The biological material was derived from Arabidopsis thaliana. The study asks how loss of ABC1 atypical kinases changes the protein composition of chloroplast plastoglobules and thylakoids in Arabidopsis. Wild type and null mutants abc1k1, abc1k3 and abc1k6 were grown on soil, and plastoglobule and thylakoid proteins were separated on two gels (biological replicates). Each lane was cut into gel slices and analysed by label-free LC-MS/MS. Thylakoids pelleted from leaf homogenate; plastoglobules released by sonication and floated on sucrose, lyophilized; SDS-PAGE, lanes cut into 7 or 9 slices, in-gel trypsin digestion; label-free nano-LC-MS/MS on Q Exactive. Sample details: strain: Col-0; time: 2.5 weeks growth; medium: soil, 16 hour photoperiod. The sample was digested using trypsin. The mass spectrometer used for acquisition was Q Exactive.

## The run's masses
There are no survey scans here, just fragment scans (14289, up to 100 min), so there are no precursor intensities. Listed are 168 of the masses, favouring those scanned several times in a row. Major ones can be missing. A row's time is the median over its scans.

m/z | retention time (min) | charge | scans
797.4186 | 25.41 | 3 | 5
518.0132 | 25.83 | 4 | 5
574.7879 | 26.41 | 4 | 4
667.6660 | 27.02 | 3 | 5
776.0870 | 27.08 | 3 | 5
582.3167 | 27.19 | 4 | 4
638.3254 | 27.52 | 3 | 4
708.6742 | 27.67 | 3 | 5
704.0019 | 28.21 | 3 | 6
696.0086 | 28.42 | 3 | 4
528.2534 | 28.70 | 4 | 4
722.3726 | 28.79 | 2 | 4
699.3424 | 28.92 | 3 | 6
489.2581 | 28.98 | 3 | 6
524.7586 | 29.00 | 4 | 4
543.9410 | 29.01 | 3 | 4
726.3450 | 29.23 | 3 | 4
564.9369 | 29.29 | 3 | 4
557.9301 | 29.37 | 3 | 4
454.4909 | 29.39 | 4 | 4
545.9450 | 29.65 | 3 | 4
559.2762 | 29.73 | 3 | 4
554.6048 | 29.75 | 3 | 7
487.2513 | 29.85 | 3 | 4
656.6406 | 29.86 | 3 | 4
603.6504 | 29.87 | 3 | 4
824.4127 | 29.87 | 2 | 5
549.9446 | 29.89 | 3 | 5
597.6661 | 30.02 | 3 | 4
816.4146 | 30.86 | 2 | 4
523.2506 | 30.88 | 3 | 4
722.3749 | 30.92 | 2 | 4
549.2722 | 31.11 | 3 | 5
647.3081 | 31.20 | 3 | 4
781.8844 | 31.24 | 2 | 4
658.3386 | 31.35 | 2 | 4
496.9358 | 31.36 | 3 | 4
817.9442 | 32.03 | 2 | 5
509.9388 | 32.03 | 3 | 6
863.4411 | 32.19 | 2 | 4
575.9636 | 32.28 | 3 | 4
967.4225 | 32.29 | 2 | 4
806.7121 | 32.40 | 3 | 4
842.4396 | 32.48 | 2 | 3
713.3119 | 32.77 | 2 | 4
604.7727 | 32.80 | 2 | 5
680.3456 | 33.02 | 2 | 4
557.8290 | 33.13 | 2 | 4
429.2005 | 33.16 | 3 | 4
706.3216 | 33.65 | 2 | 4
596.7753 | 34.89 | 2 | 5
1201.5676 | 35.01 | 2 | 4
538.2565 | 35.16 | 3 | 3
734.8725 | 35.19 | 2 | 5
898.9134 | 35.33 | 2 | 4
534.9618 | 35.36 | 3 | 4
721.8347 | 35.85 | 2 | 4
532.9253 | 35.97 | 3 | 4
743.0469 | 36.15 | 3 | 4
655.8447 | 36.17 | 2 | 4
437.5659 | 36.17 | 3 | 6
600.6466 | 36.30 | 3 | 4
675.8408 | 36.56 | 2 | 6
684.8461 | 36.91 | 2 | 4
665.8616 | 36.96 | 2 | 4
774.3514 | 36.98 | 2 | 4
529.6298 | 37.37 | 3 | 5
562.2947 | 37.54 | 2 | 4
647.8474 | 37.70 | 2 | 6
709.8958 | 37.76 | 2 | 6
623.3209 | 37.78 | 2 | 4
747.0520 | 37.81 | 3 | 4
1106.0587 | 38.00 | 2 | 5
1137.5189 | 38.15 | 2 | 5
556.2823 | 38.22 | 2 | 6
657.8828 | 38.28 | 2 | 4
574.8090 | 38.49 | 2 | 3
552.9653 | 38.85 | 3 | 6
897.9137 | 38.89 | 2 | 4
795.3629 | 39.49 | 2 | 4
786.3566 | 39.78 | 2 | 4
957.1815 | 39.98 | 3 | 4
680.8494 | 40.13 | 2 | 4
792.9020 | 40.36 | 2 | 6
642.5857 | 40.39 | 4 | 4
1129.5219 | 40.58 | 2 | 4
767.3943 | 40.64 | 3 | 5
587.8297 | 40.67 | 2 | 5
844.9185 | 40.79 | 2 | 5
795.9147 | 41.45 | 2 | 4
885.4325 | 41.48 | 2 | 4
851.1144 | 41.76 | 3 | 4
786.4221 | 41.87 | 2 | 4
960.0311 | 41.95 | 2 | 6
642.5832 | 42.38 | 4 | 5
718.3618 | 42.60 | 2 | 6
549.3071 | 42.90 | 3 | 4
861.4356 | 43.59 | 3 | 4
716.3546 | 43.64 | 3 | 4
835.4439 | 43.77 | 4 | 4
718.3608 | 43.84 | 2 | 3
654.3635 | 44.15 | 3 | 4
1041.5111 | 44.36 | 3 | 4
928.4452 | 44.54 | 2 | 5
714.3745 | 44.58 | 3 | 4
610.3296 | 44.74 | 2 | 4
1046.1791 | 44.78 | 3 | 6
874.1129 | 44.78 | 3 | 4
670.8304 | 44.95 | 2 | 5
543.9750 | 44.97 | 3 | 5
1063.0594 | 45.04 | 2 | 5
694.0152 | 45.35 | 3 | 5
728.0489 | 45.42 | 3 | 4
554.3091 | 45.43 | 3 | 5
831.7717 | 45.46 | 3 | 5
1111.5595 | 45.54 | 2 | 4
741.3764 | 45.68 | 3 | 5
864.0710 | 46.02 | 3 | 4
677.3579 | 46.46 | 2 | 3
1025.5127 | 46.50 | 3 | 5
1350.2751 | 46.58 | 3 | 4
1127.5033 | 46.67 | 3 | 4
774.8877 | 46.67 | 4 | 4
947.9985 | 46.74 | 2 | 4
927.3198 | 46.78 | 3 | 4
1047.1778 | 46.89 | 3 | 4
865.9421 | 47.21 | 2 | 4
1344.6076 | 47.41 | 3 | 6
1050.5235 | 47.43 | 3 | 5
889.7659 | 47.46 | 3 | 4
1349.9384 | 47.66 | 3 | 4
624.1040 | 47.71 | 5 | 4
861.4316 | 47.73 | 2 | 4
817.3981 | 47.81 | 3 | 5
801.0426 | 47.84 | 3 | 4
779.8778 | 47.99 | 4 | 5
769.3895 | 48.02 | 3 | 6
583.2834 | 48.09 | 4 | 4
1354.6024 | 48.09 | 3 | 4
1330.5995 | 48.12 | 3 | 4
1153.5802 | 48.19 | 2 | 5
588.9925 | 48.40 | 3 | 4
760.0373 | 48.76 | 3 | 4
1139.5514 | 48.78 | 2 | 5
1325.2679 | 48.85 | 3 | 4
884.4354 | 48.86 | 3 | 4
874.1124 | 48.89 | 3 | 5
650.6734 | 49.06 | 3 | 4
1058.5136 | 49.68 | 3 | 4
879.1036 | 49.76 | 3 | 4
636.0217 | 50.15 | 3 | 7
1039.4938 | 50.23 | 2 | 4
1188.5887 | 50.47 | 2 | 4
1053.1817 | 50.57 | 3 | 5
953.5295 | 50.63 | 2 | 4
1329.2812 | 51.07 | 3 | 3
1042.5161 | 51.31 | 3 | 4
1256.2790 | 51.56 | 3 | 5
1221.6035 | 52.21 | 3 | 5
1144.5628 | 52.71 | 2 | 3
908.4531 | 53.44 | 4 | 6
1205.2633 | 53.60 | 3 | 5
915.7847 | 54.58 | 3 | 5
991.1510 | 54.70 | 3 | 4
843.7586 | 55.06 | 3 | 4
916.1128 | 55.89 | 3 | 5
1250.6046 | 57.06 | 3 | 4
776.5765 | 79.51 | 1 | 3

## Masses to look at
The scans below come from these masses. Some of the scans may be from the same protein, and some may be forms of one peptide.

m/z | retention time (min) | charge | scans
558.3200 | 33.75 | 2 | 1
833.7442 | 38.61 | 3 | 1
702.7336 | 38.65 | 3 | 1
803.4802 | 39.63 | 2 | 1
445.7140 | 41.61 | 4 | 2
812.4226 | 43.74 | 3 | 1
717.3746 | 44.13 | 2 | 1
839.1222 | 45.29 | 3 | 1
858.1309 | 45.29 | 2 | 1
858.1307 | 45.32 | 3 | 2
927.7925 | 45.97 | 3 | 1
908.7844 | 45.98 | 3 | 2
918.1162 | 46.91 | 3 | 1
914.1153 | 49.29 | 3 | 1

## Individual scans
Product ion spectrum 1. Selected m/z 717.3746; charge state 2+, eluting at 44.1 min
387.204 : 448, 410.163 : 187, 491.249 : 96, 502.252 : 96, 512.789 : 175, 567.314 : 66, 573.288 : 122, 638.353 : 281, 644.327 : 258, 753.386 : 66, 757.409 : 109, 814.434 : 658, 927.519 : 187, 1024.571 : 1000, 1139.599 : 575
Peptide matches: unassigned

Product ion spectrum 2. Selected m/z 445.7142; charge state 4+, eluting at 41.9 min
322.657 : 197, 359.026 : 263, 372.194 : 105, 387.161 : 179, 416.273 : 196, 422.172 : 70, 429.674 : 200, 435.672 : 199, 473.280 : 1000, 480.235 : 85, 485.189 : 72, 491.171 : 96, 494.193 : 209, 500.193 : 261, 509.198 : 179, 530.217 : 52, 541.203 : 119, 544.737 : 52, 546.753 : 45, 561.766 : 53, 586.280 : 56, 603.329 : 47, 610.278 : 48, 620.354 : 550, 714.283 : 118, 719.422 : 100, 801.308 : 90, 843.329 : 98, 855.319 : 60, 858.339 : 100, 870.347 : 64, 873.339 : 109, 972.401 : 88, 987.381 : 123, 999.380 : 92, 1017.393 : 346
Peptide matches: {"STPFQPYSEVFGIQR + an aluminium ion in place of three protons (+23.958 Da) (site open)": "20%", "STPFQPYSEVFGLQR plus an aluminium ion in place of three protons (+23.958 Da), site not determined": "20%"}
These differ only by I and L, which have the same mass.
Peak labels (top candidate): y_4 473.280, y_5 620.354, y_6 719.422, y_8²⁺ 480.235, y_9²⁺ 561.766, y_10²⁺ 610.278, y_5-NH3 603.329

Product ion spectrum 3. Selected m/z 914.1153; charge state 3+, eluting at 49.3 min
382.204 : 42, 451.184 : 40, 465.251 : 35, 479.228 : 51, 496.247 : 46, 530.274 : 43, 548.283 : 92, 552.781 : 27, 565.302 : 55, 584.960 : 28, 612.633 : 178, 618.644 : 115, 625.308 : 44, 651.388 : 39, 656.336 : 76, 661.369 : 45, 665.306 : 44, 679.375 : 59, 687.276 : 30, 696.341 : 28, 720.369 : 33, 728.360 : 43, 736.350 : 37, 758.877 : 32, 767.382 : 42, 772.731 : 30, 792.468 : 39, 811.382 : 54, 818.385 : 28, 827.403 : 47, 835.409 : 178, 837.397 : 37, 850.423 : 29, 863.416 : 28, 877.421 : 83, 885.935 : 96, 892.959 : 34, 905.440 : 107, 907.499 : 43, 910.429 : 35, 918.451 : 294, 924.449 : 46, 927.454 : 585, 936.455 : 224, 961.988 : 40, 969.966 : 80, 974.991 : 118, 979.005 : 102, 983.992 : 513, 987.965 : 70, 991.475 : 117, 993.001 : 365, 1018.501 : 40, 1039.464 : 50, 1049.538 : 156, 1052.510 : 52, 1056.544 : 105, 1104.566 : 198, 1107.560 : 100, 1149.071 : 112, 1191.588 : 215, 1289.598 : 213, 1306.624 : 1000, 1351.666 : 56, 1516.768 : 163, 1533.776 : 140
Peptide matches: {"GPLNNWATHLSDPLH[Oxidation]TTIIDTFSSS": "70%", "GPLNNWATHLSDP[Oxidation]LHTTIIDTFSSS": "5%"}
The peaks do not settle the modification site.
Peak labels (top candidate): b_4 382.204, b_5 496.247, b_9 991.475, b_10 1104.566, b_10²⁺ 552.781, b_11 1191.588, b_12 1306.624, b_14 1516.768, b_14²⁺ 758.877, b_15²⁺ 835.409, b_16²⁺ 885.935, b_17²⁺ 936.455, b_18²⁺ 993.001, b_19²⁺ 1049.538, b_5-NH3 479.228, b_6-NH3 665.306, b_7-NH3 736.350, b_8-NH3 837.397, b_12-NH3 1289.598, b_16-NH3²⁺ 877.421, b_17-H2O²⁺ 927.454, b_18-H2O²⁺ 983.992, b_21-NH3²⁺ 1149.071, internal DTFS 451.184, internal PLNNW 625.308, internal PLH[Oxidation]TTI 679.375

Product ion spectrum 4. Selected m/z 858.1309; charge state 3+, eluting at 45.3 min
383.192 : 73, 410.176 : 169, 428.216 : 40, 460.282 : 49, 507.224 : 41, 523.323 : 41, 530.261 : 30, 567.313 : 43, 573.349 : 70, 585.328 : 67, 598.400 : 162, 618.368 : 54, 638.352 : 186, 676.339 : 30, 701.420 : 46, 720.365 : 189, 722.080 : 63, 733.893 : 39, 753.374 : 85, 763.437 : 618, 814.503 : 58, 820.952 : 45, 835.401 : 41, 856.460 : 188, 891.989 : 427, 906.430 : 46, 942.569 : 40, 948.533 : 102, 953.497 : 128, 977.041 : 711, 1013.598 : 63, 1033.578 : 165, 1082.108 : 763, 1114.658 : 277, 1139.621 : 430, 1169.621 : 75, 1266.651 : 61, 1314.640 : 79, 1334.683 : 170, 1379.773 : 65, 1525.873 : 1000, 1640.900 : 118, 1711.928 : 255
Peptide matches: {"FFDPLGLAADPEK[Carbamidomethyl]TAQLQLAEIK": "60%", "FFDPLGLAADPE[Carbamidomethyl]KTAQLQLAEIK": "10%"}
The peaks do not settle the modification site.
Peak labels (top candidate): y_4 460.282, y_6 701.420, y_7 814.503, y_8 942.569, y_9 1013.598, y_10 1114.658, y_13 1525.873, y_13²⁺ 763.437, y_14 1640.900, y_14²⁺ 820.952, y_15 1711.928, y_15²⁺ 856.460, y_16²⁺ 891.989, y_17²⁺ 948.533, y_18²⁺ 977.041, y_19²⁺ 1033.578, y_20²⁺ 1082.108, y_21²⁺ 1139.621, b_3 410.176, b_4 507.224, internal DPLG 383.192, internal PLGLAA 523.323

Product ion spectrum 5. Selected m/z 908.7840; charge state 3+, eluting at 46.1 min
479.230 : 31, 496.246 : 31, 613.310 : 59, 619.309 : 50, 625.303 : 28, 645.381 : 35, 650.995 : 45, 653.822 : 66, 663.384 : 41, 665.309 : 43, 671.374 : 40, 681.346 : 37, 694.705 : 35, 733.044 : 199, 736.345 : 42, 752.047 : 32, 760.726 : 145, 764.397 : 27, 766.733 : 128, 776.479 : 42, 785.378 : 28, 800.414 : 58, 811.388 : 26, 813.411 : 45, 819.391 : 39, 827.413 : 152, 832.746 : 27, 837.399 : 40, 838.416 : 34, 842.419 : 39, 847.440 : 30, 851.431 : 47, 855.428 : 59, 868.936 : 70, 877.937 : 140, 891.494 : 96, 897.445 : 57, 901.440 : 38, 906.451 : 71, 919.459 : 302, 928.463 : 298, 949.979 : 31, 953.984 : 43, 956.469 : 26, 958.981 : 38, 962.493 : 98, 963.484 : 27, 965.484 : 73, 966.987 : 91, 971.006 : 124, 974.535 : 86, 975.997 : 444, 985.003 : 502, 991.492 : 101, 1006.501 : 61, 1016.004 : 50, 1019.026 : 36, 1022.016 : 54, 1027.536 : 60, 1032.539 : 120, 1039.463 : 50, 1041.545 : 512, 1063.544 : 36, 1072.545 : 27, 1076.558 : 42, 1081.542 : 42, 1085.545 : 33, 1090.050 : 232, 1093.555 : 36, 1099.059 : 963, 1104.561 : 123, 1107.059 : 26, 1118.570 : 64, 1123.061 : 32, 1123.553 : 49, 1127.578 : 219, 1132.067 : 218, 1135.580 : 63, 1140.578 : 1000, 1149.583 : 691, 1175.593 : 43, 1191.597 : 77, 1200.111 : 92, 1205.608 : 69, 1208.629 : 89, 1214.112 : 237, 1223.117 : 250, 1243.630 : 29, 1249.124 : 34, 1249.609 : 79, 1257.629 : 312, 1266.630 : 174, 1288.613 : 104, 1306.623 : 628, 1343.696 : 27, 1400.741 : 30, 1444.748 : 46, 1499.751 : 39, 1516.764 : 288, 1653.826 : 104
Peptide matches: {"GPLNNWATHLSDPLHTTIIDTFSSS": "99%"}
Peak labels: y_19²⁺ 1022.016, b_10 1104.561, b_11 1191.597, b_12 1306.623, b_14 1516.764, b_15 1653.826, b_15²⁺ 827.413, b_16²⁺ 877.937, b_17²⁺ 928.463, b_18²⁺ 985.003, b_19²⁺ 1041.545, b_20²⁺ 1099.059, b_21²⁺ 1149.583, b_22²⁺ 1223.117, b_23²⁺ 1266.630, b_5-NH3 479.230, b_6-NH3 665.309, b_7-NH3 736.345, b_8-NH3 837.399, b_12-H2O 1288.613, b_16-H2O²⁺ 868.936, b_17-H2O²⁺ 919.459, b_18-H2O²⁺ 975.997, b_19-H2O²⁺ 1032.539, b_20-H2O²⁺ 1090.050, b_21-H2O²⁺ 1140.578, b_22-H2O²⁺ 1214.112, b_23-H2O²⁺ 1257.629, internal PLHTTI 663.384

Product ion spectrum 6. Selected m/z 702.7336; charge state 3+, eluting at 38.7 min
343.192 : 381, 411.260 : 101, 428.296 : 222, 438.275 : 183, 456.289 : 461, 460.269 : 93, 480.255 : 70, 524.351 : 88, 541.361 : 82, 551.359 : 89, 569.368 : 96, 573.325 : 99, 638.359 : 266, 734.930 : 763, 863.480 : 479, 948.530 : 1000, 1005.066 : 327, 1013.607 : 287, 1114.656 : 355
Peptide matches: {"PLGLAADPEKTAQLQLAEIK": "90%"}
Peak labels: y_9 1013.607, y_10 1114.656, y_13²⁺ 734.930, y_16²⁺ 863.480, y_18²⁺ 948.530, y_19²⁺ 1005.066, b_7 638.359

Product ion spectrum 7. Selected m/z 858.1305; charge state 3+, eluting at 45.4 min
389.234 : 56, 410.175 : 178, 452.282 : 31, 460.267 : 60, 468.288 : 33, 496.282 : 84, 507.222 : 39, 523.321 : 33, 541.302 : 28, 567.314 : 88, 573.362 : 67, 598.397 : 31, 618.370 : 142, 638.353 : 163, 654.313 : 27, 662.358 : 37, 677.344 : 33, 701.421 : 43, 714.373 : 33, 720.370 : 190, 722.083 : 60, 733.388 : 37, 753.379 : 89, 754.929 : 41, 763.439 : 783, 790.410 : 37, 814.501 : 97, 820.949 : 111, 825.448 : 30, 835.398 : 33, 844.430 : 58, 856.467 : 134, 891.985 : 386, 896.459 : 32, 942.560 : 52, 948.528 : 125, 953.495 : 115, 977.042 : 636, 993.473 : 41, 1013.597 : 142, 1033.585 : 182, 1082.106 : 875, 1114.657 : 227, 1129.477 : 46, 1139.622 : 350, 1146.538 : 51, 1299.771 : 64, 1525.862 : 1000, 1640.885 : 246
Peptide matches: {"FFDPLGLAADPEK[Carbamidomethyl]TAQLQLAEIK": "90%"}
Peak labels: y_3 389.234, y_5 573.362, y_6 701.421, y_7 814.501, y_8 942.560, y_9 1013.597, y_10 1114.657, y_11 1299.771, y_13 1525.862, y_13²⁺ 763.439, y_14 1640.885, y_14²⁺ 820.949, y_15²⁺ 856.467, y_16²⁺ 891.985, y_17²⁺ 948.528, y_18²⁺ 977.042, y_19²⁺ 1033.585, y_20²⁺ 1082.106, y_21²⁺ 1139.622, b_3 410.175, b_4 507.222, b_7 790.410, y_13-NH3²⁺ 754.929, internal PLGLAA 523.321

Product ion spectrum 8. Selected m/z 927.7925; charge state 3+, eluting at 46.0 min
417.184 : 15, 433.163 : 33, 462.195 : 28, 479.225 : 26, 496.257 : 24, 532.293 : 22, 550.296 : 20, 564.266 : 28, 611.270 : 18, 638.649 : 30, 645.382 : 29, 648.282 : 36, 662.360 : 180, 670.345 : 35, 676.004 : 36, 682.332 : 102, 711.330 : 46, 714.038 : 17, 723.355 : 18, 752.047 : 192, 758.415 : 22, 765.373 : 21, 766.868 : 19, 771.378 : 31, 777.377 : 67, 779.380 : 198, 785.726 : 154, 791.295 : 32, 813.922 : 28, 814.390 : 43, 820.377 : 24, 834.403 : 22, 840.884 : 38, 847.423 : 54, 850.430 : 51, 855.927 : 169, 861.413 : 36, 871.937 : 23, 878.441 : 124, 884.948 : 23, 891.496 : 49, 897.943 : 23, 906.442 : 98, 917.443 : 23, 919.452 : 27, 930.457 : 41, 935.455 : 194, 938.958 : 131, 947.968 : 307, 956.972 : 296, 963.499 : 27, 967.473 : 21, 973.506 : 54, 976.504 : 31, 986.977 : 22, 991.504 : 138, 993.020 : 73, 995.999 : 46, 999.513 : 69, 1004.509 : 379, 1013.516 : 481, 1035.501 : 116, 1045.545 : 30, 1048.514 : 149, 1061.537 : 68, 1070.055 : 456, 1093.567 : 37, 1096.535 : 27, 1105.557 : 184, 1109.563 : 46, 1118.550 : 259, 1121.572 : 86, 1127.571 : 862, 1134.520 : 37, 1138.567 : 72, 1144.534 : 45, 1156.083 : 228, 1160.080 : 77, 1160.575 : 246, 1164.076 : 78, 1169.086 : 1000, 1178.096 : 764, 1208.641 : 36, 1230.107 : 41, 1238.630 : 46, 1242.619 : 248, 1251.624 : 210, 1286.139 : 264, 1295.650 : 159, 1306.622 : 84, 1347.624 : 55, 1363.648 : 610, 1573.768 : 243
Relative to scan 5, this peptide measures about 57.03 Da heavier. Shifted by that mass, divided by the ion's charge: scan 5's b_12 to 1363.648, b_14 to 1573.768, b_15²⁺ to 855.927, b_16²⁺ to 906.442, b_17²⁺ to 956.972.
Peptide matches: {"GPLNNWATH[Carbamidomethyl]LSDPLHTTIIDTFSSS": "70%"}
Peak labels: b_5 496.257, b_6 682.332, b_9 1048.514, b_12 1363.648, b_14 1573.768, b_15²⁺ 855.927, b_16²⁺ 906.442, b_17²⁺ 956.972, b_18²⁺ 1013.516, b_19²⁺ 1070.055, b_20²⁺ 1127.571, b_21²⁺ 1178.096, b_22²⁺ 1251.624, b_5-NH3 479.225, b_15-NH3²⁺ 847.423, b_16-NH3²⁺ 897.943, b_17-H2O²⁺ 947.968, b_18-H2O²⁺ 1004.509, b_19-NH3²⁺ 1061.537, b_20-H2O²⁺ 1118.550, b_21-H2O²⁺ 1169.086, b_22-H2O²⁺ 1242.619, b_23-H2O²⁺ 1286.139

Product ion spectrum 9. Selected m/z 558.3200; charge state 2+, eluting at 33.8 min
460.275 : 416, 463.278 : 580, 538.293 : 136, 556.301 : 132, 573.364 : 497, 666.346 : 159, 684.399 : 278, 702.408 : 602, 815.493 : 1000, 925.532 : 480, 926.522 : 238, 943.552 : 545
Peptide matches: {"TAQLQ[Deamidated]LAEIK": "99%"}
Peak labels: y_4 460.275, y_5 573.364, y_6 702.408, y_7 815.493, y_8 943.552, y_6-H2O 684.399, y_8-NH3 926.522, y_8-H2O²⁺ 463.278

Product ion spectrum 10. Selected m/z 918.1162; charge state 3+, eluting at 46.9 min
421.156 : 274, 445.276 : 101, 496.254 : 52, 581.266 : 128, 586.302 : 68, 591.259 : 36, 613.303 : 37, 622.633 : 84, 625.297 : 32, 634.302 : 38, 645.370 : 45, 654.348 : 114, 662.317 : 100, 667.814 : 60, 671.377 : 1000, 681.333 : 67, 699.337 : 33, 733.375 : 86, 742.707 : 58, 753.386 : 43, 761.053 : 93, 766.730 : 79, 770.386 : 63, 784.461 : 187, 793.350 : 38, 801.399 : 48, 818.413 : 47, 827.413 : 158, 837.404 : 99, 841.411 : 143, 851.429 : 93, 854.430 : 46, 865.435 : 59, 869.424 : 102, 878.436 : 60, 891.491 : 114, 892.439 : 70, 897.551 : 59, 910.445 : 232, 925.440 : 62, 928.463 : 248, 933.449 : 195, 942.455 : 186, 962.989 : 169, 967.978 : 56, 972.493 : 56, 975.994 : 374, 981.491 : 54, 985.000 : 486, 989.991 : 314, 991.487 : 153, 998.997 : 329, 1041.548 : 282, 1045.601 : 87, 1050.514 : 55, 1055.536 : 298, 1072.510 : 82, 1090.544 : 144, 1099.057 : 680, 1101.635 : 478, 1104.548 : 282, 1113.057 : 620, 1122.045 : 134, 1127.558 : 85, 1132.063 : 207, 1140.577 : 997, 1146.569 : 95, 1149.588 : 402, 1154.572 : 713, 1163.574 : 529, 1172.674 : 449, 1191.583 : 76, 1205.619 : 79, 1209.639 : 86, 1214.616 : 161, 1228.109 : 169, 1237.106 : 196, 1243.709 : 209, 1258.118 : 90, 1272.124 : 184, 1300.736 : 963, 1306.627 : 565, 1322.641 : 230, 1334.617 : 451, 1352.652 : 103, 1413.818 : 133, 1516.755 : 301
Peptide matches: {"GPLNNWATHLSDPLHT[Formyl]TIIDTFSSS": "40%", "GPLNNWATHLSDPLHTT[Formyl]IIDTFSSS": "40%", "GPLNNWATHLS[Formyl]DPLHTTIIDTFSSS": "5%"}
The peaks do not settle the modification site.
Peak labels (top candidate): y_8 869.424, b_5 496.254, b_8 854.430, b_9 991.487, b_10 1104.548, b_11 1191.583, b_12 1306.627, b_14 1516.755, b_15²⁺ 827.413, b_17²⁺ 942.455, b_18²⁺ 998.997, b_19²⁺ 1055.536, b_20²⁺ 1113.057, b_21²⁺ 1163.574, b_22²⁺ 1237.106, y_8-H2O 851.429, b_8-NH3 837.404, b_15-H2O²⁺ 818.413, b_17-H2O²⁺ 933.449, b_18-H2O²⁺ 989.991, b_21-H2O²⁺ 1154.572, b_22-H2O²⁺ 1228.109, b_23-NH3²⁺ 1272.124

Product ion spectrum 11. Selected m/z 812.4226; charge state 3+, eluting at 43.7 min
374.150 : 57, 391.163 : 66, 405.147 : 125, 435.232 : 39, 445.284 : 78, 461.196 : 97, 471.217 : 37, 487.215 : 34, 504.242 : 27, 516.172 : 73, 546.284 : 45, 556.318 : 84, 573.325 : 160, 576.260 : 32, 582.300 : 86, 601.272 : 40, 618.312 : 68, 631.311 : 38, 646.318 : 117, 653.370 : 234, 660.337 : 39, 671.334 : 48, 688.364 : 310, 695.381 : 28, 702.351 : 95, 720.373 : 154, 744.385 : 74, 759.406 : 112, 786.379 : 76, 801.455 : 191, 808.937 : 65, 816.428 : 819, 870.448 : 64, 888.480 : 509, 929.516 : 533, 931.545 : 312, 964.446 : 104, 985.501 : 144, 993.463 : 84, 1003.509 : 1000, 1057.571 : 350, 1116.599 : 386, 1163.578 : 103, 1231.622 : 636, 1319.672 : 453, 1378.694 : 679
Peptide matches: {"GLGKPAEYLQFDLDSLDQNLAK": "50%", "GLGKPAEYLQFDIDSLDQNLAK": "50%"}
These differ only by I and L, which have the same mass.
Peak labels (top candidate): y_4 445.284, y_6 688.364, y_7 801.455, y_8 888.480, y_9 1003.509, y_10 1116.599, y_11 1231.622, y_12 1378.694, b_7 653.370, b_8 816.428, b_9 929.516, b_10 1057.571, b_12 1319.672, b_12²⁺ 660.337, y_5-NH3 556.318, y_6-NH3 671.334, y_9-H2O 985.501, internal QFD 391.163, internal PAEYLQ 702.351

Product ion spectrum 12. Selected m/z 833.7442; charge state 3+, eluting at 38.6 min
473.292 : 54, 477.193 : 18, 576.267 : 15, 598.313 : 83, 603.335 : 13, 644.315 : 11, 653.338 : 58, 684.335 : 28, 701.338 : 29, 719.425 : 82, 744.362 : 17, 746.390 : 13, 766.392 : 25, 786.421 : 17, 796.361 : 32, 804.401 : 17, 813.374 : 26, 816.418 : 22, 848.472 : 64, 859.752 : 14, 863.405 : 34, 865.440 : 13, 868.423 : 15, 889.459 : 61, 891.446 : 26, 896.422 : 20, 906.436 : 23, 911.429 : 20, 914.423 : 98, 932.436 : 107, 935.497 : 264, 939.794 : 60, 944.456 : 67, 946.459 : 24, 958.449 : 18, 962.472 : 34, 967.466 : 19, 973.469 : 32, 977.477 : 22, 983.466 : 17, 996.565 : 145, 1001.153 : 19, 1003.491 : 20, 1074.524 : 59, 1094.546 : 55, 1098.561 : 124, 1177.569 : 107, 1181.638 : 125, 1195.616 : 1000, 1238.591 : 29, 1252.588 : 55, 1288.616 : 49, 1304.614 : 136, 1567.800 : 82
Peptide matches: {"TEAADAK[Carbamidomethyl]STPFQPYSEVFGIQR": "25%", "[Carbamidomethyl]-TEAADAKSTPFQPYSEVFGIQR": "5%"}
The peaks do not settle the modification site.
Peak labels (top candidate): y_4 473.292, y_6 719.425, y_7 848.472, y_8 935.497, y_9 1098.561, y_10 1195.616, y_10²⁺ 598.313, y_13 1567.800, b_7 744.362, b_9 932.436, b_12 1304.614, b_13²⁺ 701.338, y_5-NH3 603.335, y_11-H2O²⁺ 653.338, b_8-H2O 813.374, b_9-H2O 914.423, internal PYSEV 576.267

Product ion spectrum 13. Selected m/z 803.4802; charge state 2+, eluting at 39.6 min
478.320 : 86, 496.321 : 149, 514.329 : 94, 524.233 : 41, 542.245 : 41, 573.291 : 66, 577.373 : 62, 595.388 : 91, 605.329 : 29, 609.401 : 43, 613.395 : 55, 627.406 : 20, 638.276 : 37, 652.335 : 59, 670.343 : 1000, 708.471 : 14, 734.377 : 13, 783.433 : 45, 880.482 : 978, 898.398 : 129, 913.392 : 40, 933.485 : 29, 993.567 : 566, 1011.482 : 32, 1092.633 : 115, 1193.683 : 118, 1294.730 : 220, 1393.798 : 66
Peptide matches: {"VLVTTVIPLPPAEEK": "99%"}
Peak labels: y_5 573.291, y_6 670.343, y_7 783.433, y_8 880.482, y_9 993.567, y_10 1092.633, y_11 1193.683, y_12 1294.730, y_13 1393.798, b_5 514.329, b_6 613.395, y_6-H2O 652.335, b_5-H2O 496.321, b_6-H2O 595.388, b_7-H2O 708.471, internal PLPPAE 605.329

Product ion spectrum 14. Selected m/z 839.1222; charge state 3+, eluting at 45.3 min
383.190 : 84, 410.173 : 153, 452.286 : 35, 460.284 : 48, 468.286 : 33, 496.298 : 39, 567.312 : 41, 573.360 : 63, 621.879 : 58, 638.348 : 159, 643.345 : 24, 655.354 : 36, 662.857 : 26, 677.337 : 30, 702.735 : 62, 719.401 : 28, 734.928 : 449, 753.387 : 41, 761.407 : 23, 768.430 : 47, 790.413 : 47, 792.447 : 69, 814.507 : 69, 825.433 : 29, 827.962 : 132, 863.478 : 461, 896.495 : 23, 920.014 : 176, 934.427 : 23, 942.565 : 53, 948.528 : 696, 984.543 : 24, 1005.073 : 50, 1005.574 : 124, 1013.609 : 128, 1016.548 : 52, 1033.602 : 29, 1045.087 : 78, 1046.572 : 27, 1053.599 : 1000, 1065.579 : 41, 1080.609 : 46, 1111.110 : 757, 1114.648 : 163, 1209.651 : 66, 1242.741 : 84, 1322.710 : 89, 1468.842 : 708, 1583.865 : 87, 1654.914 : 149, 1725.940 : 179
Relative to scan 7, this peptide measures about 57.02 Da lighter. Shared peaks include that scan's b_3, b_7, y_5, y_7, y_8, y_9 and y_10. Shifted by that mass, divided by the ion's charge: scan 7's y_11 to 1242.741, y_13 to 1468.842, y_13²⁺ to 734.928, y_14 to 1583.865, y_14²⁺ to 792.447.
Peptide matches: {"FFDPLGLAADPEKTAQLQLAEIK": "99%"}
Peak labels: y_4 460.284, y_5 573.360, y_7 814.507, y_8 942.565, y_9 1013.609, y_10 1114.648, y_11 1242.741, y_11²⁺ 621.879, y_13 1468.842, y_13²⁺ 734.928, y_14 1583.865, y_14²⁺ 792.447, y_15 1654.914, y_15²⁺ 827.962, y_16 1725.940, y_16²⁺ 863.478, y_17²⁺ 920.014, y_18²⁺ 948.528, y_19²⁺ 1005.073, y_20²⁺ 1053.599, y_20³⁺ 702.735, y_21²⁺ 1111.110, b_3 410.173, b_6 677.337, b_7 790.413, y_20-NH3²⁺ 1045.087, internal PLGLA 452.286

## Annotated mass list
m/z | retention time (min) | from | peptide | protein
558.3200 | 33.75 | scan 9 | TAQLQ[Deamidated]LAEIK | LHCB4.1
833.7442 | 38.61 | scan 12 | TEAADAK[Carbamidomethyl]STPFQPYSEVFGIQR (only a guess) | LHCB4.1, if the peptide is right
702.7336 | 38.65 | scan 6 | PLGLAADPEKTAQLQLAEIK | LHCB4.1
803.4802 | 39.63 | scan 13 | VLVTTVIPLPPAEEK | At5g13450
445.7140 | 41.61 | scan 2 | STPFQPYSEVFGIQR plus an aluminium ion in place of three protons (+23.958 Da), site not determined (only a guess) | LHCB4.1 (or a close relative), if the peptide is right
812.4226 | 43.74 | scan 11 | GLGKPAEYLQFDLDSLDQNLAK (I or L uncertain) | LHCB4.1 (or a close relative)
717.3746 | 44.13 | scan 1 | unknown | -
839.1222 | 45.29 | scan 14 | FFDPLGLAADPEKTAQLQLAEIK | LHCB4.1
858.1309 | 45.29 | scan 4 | FFDPLGLAADPEK[Carbamidomethyl]TAQLQLAEIK (uncertain) | LHCB4.1, if the peptide is right
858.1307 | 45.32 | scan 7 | FFDPLGLAADPEK[Carbamidomethyl]TAQLQLAEIK | LHCB4.1
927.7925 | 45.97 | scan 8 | GPLNNWATH[Carbamidomethyl]LSDPLHTTIIDTFSSS (uncertain) | LHCB4.1 (or a close relative), if the peptide is right
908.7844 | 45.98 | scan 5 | GPLNNWATHLSDPLHTTIIDTFSSS | LHCB4.1 (or a close relative)
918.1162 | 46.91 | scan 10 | GPLNNWATHLSDPLHT[Formyl]TIIDTFSSS (site uncertain) | LHCB4.1 (or a close relative)
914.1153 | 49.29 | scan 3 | GPLNNWATHLSDPLH[Oxidation]TTIIDTFSSS (uncertain) | LHCB4.1 (or a close relative), if the peptide is right

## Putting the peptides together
- Scans 5, 6, 7, 9, 10, 11 and 14: 5 peptides of Chlorophyll a-b binding protein CP29.1, chloroplastic (LHCB4.1, Q07473). These scans cover residues 82-103, 222-244 and 266-290 of its 290 residues. 2 of the peptides could also come from a close relative. Scans 2, 3, 4, 8 and 12 may belong here too.